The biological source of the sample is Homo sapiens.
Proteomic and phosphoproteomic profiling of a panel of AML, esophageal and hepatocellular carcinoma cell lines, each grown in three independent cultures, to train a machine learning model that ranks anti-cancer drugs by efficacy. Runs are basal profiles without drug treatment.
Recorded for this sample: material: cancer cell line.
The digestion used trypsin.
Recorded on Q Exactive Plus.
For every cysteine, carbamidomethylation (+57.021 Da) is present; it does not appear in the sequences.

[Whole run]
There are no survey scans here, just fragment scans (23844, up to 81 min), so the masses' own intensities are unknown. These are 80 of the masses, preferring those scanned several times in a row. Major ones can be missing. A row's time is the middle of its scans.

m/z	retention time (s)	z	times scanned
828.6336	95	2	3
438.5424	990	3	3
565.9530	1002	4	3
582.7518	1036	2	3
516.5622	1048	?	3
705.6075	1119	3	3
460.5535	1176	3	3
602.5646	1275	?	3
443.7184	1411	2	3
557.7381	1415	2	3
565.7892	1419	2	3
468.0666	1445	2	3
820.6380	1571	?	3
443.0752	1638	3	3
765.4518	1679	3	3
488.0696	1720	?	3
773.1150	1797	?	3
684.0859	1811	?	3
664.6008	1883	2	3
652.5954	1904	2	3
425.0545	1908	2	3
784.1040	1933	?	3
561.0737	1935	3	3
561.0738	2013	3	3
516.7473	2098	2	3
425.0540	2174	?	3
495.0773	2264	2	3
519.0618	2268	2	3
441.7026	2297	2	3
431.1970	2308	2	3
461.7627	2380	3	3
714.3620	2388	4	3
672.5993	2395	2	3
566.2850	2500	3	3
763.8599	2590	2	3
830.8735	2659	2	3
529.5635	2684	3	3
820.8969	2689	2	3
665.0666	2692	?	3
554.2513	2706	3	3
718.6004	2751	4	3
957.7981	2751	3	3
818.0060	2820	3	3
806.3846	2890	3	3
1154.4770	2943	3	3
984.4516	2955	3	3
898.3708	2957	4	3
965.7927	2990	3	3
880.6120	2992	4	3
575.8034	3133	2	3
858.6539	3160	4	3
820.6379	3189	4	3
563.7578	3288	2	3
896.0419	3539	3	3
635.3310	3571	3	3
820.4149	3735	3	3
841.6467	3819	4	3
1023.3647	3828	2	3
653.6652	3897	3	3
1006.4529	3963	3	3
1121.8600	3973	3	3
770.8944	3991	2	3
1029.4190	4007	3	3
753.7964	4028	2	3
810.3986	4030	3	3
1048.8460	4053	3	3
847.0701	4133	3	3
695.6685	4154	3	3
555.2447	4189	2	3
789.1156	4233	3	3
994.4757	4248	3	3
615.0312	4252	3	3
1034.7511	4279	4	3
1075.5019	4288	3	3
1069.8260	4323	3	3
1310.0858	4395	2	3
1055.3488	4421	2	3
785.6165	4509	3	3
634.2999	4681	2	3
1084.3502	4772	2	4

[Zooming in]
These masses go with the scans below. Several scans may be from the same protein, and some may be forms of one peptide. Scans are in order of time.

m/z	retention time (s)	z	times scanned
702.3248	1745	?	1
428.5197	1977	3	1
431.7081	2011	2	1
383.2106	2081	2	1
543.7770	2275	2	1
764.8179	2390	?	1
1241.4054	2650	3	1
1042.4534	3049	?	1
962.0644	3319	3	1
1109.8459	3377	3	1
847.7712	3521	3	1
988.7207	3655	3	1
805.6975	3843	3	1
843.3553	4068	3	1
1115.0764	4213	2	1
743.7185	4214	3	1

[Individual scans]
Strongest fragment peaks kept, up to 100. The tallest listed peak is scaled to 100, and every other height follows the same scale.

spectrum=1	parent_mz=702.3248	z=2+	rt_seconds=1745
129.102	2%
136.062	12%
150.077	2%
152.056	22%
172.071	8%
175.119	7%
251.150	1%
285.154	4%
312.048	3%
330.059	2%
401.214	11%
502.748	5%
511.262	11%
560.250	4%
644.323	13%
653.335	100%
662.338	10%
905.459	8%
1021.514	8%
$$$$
Likeliest peptide: NGLPGSRPGS(+79.97)PER (leaning, 75%) / NGLPGS(+79.97)RPGSPER (doubtful, 10%)
Peaks accounted for (top candidate):
  653.335 precursor-H3PO4^2
  511.262 y_10-H3PO4^2
  401.214 y_3
  1021.514 y_10-H3PO4
  172.071 b_2
  905.459 b_10-H3PO4
  175.119 y_1
  560.250 y_10^2
  285.154 b_3

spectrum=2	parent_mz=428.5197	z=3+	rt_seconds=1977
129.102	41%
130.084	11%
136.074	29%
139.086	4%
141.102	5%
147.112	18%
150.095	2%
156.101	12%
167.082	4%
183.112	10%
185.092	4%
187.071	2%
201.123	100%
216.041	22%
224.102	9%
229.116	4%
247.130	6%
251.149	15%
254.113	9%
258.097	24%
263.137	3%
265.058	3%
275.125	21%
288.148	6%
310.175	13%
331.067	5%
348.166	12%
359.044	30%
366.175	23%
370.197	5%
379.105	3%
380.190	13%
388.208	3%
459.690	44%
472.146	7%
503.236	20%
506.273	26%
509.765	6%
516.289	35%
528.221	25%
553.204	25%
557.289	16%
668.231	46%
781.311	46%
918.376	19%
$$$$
Likeliest peptide: DIHHIDY(+79.97)YK (confident, 98%)
Peaks accounted for:
  201.123 a_2
  668.231 y_4
  781.311 y_5
  459.690 y_6^2
  129.102 y_1-H2O
  136.074 immonium Y
  528.221 y_7^2
  553.204 y_3
  366.175 b_3
  216.041 immonium Y(ph)
  275.125 int(HH)
  503.236 b_4
  918.376 y_6
  147.112 y_1
  251.149 int(IH)
  310.175 y_2
  348.166 b_3-H2O
  130.084 y_1-NH3
  472.146 int(IDY(+79.97))
  247.130 int(HH-CO)
  229.116 b_2
  388.208 int(IHH)

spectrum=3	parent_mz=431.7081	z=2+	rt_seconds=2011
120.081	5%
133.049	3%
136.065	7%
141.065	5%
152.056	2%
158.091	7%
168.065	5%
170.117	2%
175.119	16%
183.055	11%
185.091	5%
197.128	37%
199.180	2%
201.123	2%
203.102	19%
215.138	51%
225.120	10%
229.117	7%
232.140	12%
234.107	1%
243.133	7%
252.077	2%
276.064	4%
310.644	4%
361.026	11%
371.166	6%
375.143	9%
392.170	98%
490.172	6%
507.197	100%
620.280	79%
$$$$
Likeliest peptide: ELLDCGR (confident, 99%)
Peaks accounted for:
  507.197 y_4
  392.170 y_3
  620.280 y_5
  215.138 a_2
  175.119 y_1
  232.140 y_2
  225.120 b_2-H2O
  375.143 y_3-NH3
  158.091 y_1-NH3
  229.117 int(LD)
  243.133 b_2
  490.172 y_4-NH3
  276.064 int(DC)
  310.644 y_5^2
  201.123 int(LD-CO)

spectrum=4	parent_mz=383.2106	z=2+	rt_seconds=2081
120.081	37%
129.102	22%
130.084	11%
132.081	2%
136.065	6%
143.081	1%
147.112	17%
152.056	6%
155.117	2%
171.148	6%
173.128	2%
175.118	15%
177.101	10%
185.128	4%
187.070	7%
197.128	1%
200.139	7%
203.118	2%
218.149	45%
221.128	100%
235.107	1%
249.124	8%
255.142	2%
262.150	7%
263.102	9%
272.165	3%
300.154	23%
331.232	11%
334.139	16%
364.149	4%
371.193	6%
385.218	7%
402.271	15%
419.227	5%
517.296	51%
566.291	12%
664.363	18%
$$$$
Likeliest peptide: TFADLAK (fairly confident, 85%) / TFDALAK (doubtful, 10%)
Peaks accounted for (top candidate):
  221.128 a_2
  517.296 y_5
  218.149 y_2
  120.081 immonium F
  300.154 int(ADL)
  129.102 y_1-H2O
  664.363 y_6
  147.112 y_1
  334.139 int(FAD)
  130.084 y_1-NH3
  331.232 y_3
  249.124 b_2
  187.070 int(AD)
  200.139 y_2-H2O
  371.193 int(ADLA)
  185.128 int(LA)

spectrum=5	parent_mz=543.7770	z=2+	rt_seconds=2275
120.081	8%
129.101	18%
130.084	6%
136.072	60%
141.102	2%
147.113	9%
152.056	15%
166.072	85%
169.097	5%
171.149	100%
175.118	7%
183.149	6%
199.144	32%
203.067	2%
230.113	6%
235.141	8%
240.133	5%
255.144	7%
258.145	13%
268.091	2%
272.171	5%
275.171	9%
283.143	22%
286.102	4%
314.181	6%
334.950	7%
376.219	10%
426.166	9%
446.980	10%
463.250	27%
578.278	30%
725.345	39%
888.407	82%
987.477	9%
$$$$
Likeliest peptide: VVYFDSTQK (confident, 99%)
Peaks accounted for:
  171.149 a_2
  888.407 y_7
  725.345 y_6
  199.144 b_2
  578.278 y_5
  463.250 y_4
  129.101 y_1-H2O
  258.145 y_2-NH3
  376.219 y_3
  147.113 y_1
  275.171 y_2
  426.166 int(YFD)
  987.477 y_8
  120.081 immonium F
  230.113 int(TQ)
  130.084 y_1-NH3
  203.067 int(DS)

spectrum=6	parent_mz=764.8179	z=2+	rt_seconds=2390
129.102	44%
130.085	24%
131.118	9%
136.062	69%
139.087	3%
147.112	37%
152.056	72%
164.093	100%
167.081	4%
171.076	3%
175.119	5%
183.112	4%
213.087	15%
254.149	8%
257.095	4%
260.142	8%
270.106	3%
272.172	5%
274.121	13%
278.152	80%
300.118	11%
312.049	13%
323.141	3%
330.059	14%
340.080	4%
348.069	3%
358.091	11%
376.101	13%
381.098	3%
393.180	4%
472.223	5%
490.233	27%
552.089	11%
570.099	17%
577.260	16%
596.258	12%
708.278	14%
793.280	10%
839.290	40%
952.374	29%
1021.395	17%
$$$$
Likeliest peptide: ICANHY(+79.97)ISPDMK (confident, 99%)
Peaks accounted for:
  278.152 y_2
  129.102 y_1-H2O
  839.290 b_6
  147.112 y_1
  952.374 b_7
  490.233 y_4
  130.085 y_1-NH3
  1021.395 b_8-H2O
  577.260 y_5
  213.087 int(PD)
  708.278 y_11^2
  274.121 b_2
  596.258 b_5
  300.118 int(SPD)
  260.142 y_2-H2O
  472.223 y_4-H2O
  393.180 y_3
  381.098 int(HY(+79.97))

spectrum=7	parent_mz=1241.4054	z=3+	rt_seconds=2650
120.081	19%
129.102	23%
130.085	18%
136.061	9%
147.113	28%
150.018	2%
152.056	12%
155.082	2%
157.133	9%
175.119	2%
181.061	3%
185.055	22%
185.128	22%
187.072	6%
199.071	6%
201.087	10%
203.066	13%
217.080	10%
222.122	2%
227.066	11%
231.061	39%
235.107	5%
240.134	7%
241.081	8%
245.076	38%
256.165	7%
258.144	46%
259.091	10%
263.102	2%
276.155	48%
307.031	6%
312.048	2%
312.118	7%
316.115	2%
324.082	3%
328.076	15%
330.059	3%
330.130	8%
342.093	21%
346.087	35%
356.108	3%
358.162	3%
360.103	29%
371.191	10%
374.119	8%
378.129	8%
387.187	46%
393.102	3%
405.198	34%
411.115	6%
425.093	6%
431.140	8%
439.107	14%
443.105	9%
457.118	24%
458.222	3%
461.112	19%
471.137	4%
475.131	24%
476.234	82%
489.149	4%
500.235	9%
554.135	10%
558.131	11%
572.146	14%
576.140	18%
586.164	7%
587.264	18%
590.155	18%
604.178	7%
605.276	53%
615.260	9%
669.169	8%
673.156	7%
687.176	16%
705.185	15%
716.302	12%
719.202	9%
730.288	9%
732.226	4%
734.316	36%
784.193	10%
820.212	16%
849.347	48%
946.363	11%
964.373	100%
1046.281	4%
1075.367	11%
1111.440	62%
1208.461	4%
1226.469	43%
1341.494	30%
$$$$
Likeliest peptide: not identified
A peptide near this m/z would explain some peaks: LAADEDDDDDDEEDDDEDDDDDDFDDEEAEEK/3 at m/z 1241.74, with y_1 147.113, b_2 185.128, b_3 256.165, y_2 276.155, b_4 371.191, y_3 405.198, y_4 476.234, b_5 500.235, y_5 605.276, b_6 615.260, b_7 730.288, y_6 734.316, y_7 849.347, y_8 964.373, b_10 1075.367, y_9 1111.440, y_10 1226.469, y_11 1341.494

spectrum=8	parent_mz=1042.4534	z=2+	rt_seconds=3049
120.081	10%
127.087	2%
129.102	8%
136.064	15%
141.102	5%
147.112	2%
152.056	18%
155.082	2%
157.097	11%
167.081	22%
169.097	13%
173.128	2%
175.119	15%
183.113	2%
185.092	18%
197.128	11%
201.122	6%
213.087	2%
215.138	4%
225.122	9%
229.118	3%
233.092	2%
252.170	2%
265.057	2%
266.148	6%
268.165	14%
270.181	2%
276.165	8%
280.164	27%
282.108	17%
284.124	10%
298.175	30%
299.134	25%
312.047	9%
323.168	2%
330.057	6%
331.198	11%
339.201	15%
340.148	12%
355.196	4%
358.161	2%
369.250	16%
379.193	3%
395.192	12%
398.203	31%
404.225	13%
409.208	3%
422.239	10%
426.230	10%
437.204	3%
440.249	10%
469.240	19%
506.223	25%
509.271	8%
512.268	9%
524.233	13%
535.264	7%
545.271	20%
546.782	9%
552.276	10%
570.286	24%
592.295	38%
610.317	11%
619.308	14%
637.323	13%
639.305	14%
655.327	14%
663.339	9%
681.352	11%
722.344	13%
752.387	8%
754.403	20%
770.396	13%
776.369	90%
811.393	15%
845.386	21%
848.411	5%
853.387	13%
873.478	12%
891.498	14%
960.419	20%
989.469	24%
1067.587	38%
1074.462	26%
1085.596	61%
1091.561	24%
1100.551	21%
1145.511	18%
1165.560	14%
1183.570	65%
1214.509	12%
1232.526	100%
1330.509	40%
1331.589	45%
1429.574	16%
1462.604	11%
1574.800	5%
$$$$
Likeliest peptide: ELDPSLVSANDS(+79.97)PSGMQTR (confident, 99%)
Peaks accounted for:
  1232.526 y_12-H3PO4
  776.369 y_7
  1331.589 y_13-H3PO4
  1330.509 y_12
  298.175 int(PSL)
  280.164 int(PSL-H2O)
  1074.462 y_10-H3PO4
  845.386 y_8-H3PO4
  754.403 b_7
  960.419 y_9-H3PO4
  1145.511 y_11-H3PO4
  1429.574 y_13
  175.119 y_1
  655.327 b_6
  524.233 b_5-H2O
  637.323 b_6-H2O
  404.225 y_3
  340.148 b_3-H2O
  225.122 b_2-H2O
  276.165 y_2
  535.264 y_4
  215.138 a_2
  437.204 b_4-H2O
  358.161 b_3

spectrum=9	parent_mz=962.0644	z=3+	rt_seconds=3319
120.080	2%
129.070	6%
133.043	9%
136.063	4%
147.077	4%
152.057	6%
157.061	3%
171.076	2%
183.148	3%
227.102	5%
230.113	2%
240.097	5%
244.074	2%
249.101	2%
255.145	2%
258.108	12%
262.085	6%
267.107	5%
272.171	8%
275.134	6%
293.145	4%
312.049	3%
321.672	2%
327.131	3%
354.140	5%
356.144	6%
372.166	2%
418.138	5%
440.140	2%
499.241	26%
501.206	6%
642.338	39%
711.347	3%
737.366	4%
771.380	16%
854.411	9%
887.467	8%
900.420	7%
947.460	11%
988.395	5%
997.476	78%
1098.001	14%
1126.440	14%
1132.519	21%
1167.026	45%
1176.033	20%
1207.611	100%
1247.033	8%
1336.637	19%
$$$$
Likeliest peptide: SSTCSS(+79.97)GEDSVFSHEPLPEEPCLPR (fairly confident, 90%) / SSTCS(+79.97)SGEDSVFSHEPLPEEPCLPR (doubtful, 5%)
Peaks accounted for (top candidate):
  1207.611 y_10
  997.476 y_8
  642.338 y_5
  499.241 y_8^2
  1132.519 y_20-H3PO4^2
  1176.033 y_21-H3PO4^2
  771.380 y_6
  1098.001 y_19^2
  258.108 b_3-H2O
  947.460 y_16^2
  854.411 y_14^2
  133.043 immonium C(cam)
  272.171 y_2
  900.420 y_7
  356.144 int(PEE)
  262.085 int(TC)
  501.206 int(FSHE)
  418.138 b_4-H2O
  227.102 int(EP)
  354.140 int(SHE)
  267.107 int(HE)
  737.366 y_12^2
  147.077 a_2
  157.061 b_2-H2O
  372.166 int(FSH)
  255.145 y_2-NH3
  244.074 int(TC-H2O)
  321.672 y_5^2
  120.080 immonium F

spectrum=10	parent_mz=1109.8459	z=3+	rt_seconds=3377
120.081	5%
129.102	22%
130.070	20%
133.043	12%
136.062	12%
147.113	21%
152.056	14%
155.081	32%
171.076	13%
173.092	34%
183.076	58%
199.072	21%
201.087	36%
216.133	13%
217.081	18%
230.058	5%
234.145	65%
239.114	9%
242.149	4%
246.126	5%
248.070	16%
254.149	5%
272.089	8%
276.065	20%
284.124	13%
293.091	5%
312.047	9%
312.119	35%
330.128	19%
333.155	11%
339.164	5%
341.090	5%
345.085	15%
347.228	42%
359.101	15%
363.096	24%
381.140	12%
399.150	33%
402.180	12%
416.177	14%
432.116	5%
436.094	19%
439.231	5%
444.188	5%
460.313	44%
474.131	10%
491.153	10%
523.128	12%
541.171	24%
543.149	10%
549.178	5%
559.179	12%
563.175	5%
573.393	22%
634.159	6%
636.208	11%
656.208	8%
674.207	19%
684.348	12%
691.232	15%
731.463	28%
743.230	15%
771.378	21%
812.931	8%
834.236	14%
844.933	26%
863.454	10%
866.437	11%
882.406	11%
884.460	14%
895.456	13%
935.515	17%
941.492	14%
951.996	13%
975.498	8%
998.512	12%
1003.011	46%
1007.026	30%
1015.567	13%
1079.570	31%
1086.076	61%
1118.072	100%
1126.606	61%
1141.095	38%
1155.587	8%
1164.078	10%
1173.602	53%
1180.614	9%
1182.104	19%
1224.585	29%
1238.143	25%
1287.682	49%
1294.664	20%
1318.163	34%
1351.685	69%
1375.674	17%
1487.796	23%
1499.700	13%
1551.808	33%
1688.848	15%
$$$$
Likeliest peptide: EAESCDCLQGFQLTHSLGGGTGSGM(+15.99)GTLLISK (leaning, 65%) / EAESCDCLQGFQLTHSLGGGTGSGM(+15.99)GTLLLSK (doubtful, 30%)
Peaks accounted for (top candidate):
  1118.072 y_23^2
  1351.685 y_15
  234.145 y_2
  1086.076 y_23-CH4SO^2
  183.076 b_2-H2O
  1173.602 y_24-NH3^2
  1287.682 y_15-CH4SO
  460.313 y_4
  347.228 y_3
  201.087 b_2
  312.119 b_3-H2O
  173.092 a_2
  399.150 b_4-H2O
  1551.808 y_17
  1079.570 y_11
  1007.026 y_21-H2O^2
  731.463 y_7
  844.933 y_18^2
  363.096 int(SCD)
  1487.796 y_17-CH4SO
  573.393 y_5
  129.102 y_1-H2O
  147.113 y_1
  199.072 int(ES-H2O)
  1294.664 y_14
  276.065 int(CD)
  674.207 b_6-H2O
  436.094 int(CDC)
  1182.104 y_24^2
  330.128 b_3
  217.081 int(ES)
  935.515 y_9
  248.070 int(SC)
  345.085 int(SCD-H2O)
  1688.848 y_18
  834.236 b_7-H2O
  1499.700 y_29^2
  895.456 y_19^2
  216.133 y_2-H2O
  951.996 y_20^2
  402.180 int(CLQ)
  133.043 immonium C(cam)
  559.179 b_5-H2O
  523.128 int(SCDC)
  333.155 int(QGF)
  863.454 y_19-CH4SO^2
  239.114 int(TH)
  1180.614 y_12
  812.931 y_18-CH4SO^2
  230.058 int(SC-H2O)
  120.081 immonium F
  549.178 int(CDCL)
  439.231 int(LTHS)
  242.149 int(LQ)

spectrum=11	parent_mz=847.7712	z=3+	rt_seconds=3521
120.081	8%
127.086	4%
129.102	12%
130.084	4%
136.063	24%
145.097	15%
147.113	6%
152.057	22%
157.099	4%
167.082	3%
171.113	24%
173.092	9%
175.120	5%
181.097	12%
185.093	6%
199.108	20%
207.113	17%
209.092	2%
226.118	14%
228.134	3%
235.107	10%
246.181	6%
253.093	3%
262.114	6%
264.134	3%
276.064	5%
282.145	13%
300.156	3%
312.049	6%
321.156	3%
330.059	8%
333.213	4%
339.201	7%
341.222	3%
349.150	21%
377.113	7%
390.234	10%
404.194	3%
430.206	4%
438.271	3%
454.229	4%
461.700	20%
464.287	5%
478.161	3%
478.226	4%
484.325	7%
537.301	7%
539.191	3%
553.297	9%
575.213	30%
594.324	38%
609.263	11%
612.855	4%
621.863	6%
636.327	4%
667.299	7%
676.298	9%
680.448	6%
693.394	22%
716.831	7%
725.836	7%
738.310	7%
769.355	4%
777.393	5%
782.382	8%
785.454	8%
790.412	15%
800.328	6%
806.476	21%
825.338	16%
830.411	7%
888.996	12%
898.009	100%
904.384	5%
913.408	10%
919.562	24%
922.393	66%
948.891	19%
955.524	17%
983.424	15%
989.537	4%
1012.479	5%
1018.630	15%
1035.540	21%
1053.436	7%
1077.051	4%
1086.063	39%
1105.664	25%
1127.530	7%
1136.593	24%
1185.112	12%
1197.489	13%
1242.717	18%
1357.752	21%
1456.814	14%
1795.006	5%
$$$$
Likeliest peptide: ATPTTCDPQLVDHSVLLVGFGSVK (confident, 99%)
Peaks accounted for:
  898.009 y_17^2
  1086.063 y_20^2
  594.324 y_6
  575.213 int(PTTCD)
  1105.664 y_11
  919.562 y_9
  1136.593 y_21^2
  171.113 int(TP-CO)
  693.394 y_7
  806.476 y_8
  349.150 int(GFGS)
  1357.752 y_13
  1035.540 y_19^2
  199.108 int(TP)
  1242.717 y_12
  955.524 y_18^2
  1018.630 y_10
  145.097 a_2
  790.412 y_22^3
  1456.814 y_14
  226.118 int(PQ)
  282.145 int(TPT-H2O)
  181.097 int(TP-H2O)
  888.996 y_17-H2O^2
  1185.112 y_22^2
  129.102 y_1-H2O
  390.234 y_4
  553.297 int(PQLVD)
  173.092 b_2
  785.454 y_15^2
  120.081 immonium F
  537.301 y_5
  339.201 int(PQL)
  377.113 int(TCD)
  147.113 y_1
  621.863 y_12^2
  246.181 y_2
  1795.006 y_17
  276.064 int(CD)
  130.084 y_1-NH3
  612.855 y_12-H2O^2
  1077.051 y_20-H2O^2
  454.229 b_5-H2O
  333.213 y_3
  157.099 int(VG)
  438.271 int(PQLV)
  478.161 int(TTCD)
  300.156 int(TPT)
  253.093 int(DH)

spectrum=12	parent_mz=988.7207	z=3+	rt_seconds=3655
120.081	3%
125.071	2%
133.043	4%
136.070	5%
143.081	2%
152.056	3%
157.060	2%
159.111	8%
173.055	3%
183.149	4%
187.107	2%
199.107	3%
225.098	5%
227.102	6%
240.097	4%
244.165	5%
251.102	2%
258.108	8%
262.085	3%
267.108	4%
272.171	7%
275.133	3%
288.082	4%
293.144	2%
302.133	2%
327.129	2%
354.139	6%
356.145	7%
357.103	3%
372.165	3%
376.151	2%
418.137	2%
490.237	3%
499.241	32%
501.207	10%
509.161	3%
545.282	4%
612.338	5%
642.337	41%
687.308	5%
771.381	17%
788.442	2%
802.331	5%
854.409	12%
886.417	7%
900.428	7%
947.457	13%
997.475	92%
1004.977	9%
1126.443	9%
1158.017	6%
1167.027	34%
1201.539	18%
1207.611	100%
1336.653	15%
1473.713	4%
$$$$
Likeliest peptide: SS(+79.97)TCS(+79.97)SGEDSVFSHEPLPEEPCLPR (doubtful, 20%) / SS(+79.97)TCSS(+79.97)GEDSVFSHEPLPEEPCLPR (doubtful, 20%) / S(+79.97)STCS(+79.97)SGEDSVFSHEPLPEEPCLPR (doubtful, 20%) / S(+79.97)STCSS(+79.97)GEDSVFSHEPLPEEPCLPR (doubtful, 15%)
Peaks accounted for (top candidate):
  1207.611 y_10
  997.475 y_8
  642.337 y_5
  499.241 y_8^2
  771.381 y_6
  1336.653 y_11
  947.457 y_16^2
  854.409 y_14^2
  501.207 int(FSHE)
  1004.977 y_17^2
  258.108 b_3-H3PO4
  159.111 int(SV-CO)
  900.428 y_7
  272.171 y_2
  356.145 int(PEE)
  354.139 int(SHE)
  227.102 int(EP)
  225.098 int(SH)
  1473.713 y_12
  267.108 int(HE)
  545.282 y_4
  133.043 immonium C(cam)
  120.081 immonium F
  262.085 int(TC)
  490.237 y_8-H2O^2
  372.165 int(FSH)
  199.107 int(EP-CO)
  418.137 b_4-H3PO4
  187.107 int(SV)
  302.133 int(DSV)
  157.060 b_2-H3PO4

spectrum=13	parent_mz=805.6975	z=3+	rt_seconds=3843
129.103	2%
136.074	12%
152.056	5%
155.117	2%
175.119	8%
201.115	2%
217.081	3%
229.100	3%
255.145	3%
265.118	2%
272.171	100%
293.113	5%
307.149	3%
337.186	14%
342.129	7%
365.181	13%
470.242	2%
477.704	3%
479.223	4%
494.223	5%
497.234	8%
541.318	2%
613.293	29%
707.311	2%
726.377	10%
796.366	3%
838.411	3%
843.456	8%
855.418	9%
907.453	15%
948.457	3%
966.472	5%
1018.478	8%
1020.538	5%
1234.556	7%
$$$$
Likeliest peptide: LSSSGT(+79.97)PMLAGVSEYELPEDPR (tentative, 45%) / LS(+79.97)SSGTPMLAGVSEYELPEDPR (doubtful, 15%) / LSSS(+79.97)GTPMLAGVSEYELPEDPR (doubtful, 15%) / LSS(+79.97)SGTPMLAGVSEYELPEDPR (doubtful, 10%)
Peaks accounted for (top candidate):
  272.171 y_2
  613.293 y_5
  136.074 immonium Y
  726.377 y_6
  855.418 y_7
  175.119 y_1
  1018.478 y_8
  342.129 int(PED)
  1234.556 y_10
  293.113 int(EY)
  217.081 int(SE)
  255.145 y_2-NH3
  307.149 y_5^2
  229.100 int(PM)
  265.118 int(EY-CO)
  470.242 int(PMLAG)

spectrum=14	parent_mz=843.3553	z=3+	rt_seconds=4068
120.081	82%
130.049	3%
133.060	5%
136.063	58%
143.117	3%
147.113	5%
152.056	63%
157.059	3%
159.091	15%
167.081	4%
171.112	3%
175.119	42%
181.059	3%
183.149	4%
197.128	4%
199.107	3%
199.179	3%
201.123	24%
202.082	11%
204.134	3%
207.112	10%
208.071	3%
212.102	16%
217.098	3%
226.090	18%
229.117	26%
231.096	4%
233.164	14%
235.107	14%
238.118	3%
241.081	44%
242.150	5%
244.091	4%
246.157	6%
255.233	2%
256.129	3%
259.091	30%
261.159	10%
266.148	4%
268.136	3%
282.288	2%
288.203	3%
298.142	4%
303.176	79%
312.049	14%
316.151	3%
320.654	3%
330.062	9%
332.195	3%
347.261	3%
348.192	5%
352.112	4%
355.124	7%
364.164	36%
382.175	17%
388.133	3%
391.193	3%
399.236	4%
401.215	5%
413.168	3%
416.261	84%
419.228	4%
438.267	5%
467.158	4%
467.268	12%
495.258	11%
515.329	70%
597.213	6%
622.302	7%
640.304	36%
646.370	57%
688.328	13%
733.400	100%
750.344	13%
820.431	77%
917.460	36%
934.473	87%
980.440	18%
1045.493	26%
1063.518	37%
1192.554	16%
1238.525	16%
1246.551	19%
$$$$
Likeliest peptide: FSFLAS(+79.97)DTEEEEENSSMVLGAR (fairly confident, 90%) / FSFLASDT(+79.97)EEEEENSSMVLGAR (doubtful, 10%)
Peaks accounted for (top candidate):
  733.400 y_7
  934.473 y_9
  416.261 y_4
  120.081 immonium F
  303.176 y_3
  820.431 y_8
  515.329 y_5
  646.370 y_6
  241.081 int(EE-H2O)
  175.119 y_1
  1063.518 y_10
  364.164 b_3-H2O
  259.091 int(EE)
  980.440 b_9-H3PO4
  382.175 b_3
  1238.525 b_11-H3PO4
  1192.554 y_11
  233.164 int(FL-CO)
  235.107 b_2
  750.344 b_7-H3PO4
  495.258 b_4
  202.082 int(NS)
  261.159 int(FL)
  207.112 a_2
  246.157 y_2
  348.192 int(SFL)
  242.150 int(LGA)
  231.096 int(TE)
  244.091 int(EN)
  399.236 y_4-NH3
  419.228 int(SFLA)
  171.112 int(LG)
  332.195 int(FLA)
  217.098 b_2-H2O
  143.117 int(LG-CO)
  388.133 int(EEE)

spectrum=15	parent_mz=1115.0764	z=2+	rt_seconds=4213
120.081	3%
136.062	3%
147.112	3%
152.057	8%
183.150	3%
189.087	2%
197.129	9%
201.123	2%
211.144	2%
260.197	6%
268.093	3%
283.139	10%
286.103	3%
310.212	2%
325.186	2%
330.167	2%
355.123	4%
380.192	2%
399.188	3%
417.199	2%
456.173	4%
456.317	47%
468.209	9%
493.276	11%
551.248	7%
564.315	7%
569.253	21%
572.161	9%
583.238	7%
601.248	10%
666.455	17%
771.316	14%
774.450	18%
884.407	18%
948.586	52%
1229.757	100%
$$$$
Likeliest peptide: TSS(+79.97)TDLSDIPALPANPIPVIK (tentative, 50%) / TSST(+79.97)DLSDIPALPANPIPVIK (doubtful, 25%) / TSSTDLS(+79.97)DIPALPANPIPVIK (doubtful, 5%) / TS(+79.97)STDLSDIPALPANPIPVIK (doubtful, 5%)
Peaks accounted for (top candidate):
  1229.757 y_12
  948.586 y_9
  456.317 y_4
  666.455 y_6
  493.276 int(PANPI)
  283.139 int(PAN)
  197.129 int(PV)
  572.161 b_5
  564.315 int(PALPAN)
  260.197 y_2
  147.112 y_1
  183.150 int(IP-CO)
  417.199 int(TDLS)
  310.212 int(IPV)
  211.144 int(IP)
  380.192 int(PANP)
  201.123 int(LS)
  325.186 int(NPI)
  330.167 int(TDL)
  189.087 b_2

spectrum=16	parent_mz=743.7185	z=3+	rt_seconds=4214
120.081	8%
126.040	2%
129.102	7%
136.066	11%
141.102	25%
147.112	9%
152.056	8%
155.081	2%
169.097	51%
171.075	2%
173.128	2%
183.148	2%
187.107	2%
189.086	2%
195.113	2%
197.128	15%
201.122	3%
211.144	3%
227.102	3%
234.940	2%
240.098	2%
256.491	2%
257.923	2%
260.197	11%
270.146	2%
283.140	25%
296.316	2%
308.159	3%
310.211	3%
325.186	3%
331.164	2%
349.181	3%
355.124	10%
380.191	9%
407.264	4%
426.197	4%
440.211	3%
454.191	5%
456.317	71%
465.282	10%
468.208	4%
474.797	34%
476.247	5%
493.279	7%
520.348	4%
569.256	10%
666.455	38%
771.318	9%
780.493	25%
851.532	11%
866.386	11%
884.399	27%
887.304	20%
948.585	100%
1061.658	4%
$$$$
Likeliest peptide: TSS(+79.97)TDLSDIPALPANPIPVIK (doubtful, 35%) / TSSTDLS(+79.97)DIPALPANPIPVIK (doubtful, 30%) / TSST(+79.97)DLSDIPALPANPIPVIK (doubtful, 25%) / TS(+79.97)STDLSDIPALPANPIPVIK (doubtful, 5%)
Peaks accounted for (top candidate):
  948.585 y_9
  456.317 y_4
  169.097 int(PA)
  666.455 y_6
  474.797 y_9^2
  141.102 int(PA-CO)
  780.493 y_7
  283.140 int(PAN)
  887.304 b_8
  197.128 int(PV)
  851.532 y_8
  260.197 y_2
  380.191 int(PANP)
  147.112 y_1
  129.102 y_1-H2O
  493.279 int(PANPI)
  407.264 int(PIPV)
  520.348 int(PIPVI)
  310.211 int(IPV)
  211.144 int(IP)
  325.186 int(NPI)
  201.122 int(LS)
  183.148 int(IP-CO)
  173.128 int(LS-CO)
  171.075 b_2-H2O
  189.086 b_2

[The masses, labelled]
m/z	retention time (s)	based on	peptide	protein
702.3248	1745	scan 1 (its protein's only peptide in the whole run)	NGLPGSRPGS(+79.97)PER (site uncertain)	KAT5 (rests on one peptide)
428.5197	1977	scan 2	DIHHIDY(+79.97)YK	FGFR1
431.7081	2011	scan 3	ELLDCGR	CTSW
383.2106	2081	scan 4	TFADLAK	RANBP2
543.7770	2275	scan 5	VVYFDSTQK	AAGAB
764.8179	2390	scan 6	ICANHY(+79.97)ISPDMK	RANBP2
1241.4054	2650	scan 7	not assigned	-
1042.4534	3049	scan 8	ELDPSLVSANDS(+79.97)PSGMQTR	RIF1
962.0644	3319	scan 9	SSTCSS(+79.97)GEDSVFSHEPLPEEPCLPR (site uncertain)	FGFR1
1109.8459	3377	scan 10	EAESCDCLQGFQLTHSLGGGTGSGM(+15.99)GTLLISK (I or L uncertain)	TUBB (or a close relative)
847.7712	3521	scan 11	ATPTTCDPQLVDHSVLLVGFGSVK	CTSW
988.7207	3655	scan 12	SS(+79.97)TCS(+79.97)SGEDSVFSHEPLPEEPCLPR (only a guess)	FGFR1, if the peptide is right
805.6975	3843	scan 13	LSSSGT(+79.97)PMLAGVSEYELPEDPR (site uncertain)	FGFR1
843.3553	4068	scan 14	FSFLAS(+79.97)DTEEEEENSSMVLGAR (site uncertain)	SETD1A
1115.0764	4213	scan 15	TSS(+79.97)TDLSDIPALPANPIPVIK (site uncertain)	PAPOLA
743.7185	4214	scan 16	TSS(+79.97)TDLSDIPALPANPIPVIK (site uncertain)	PAPOLA

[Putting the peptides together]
- Scans 2, 9 and 13: 3 peptides of Fibroblast growth factor receptor 1 (FGFR1, P11362). These scans cover residues 449-470, 647-655 and 785-809 of its 822 residues. Scan 12 may belong here too.
- Scans 3 and 11: 2 peptides of Cathepsin W (CTSW, P56202). These scans cover residues 180-186 and 279-302 of its 376 residues.
- Scans 4 and 6: 2 peptides of E3 SUMO-protein ligase RanBP2 (RANBP2, P49792). These scans cover residues 1242-1253 and 1946-1952 of its 3224 residues.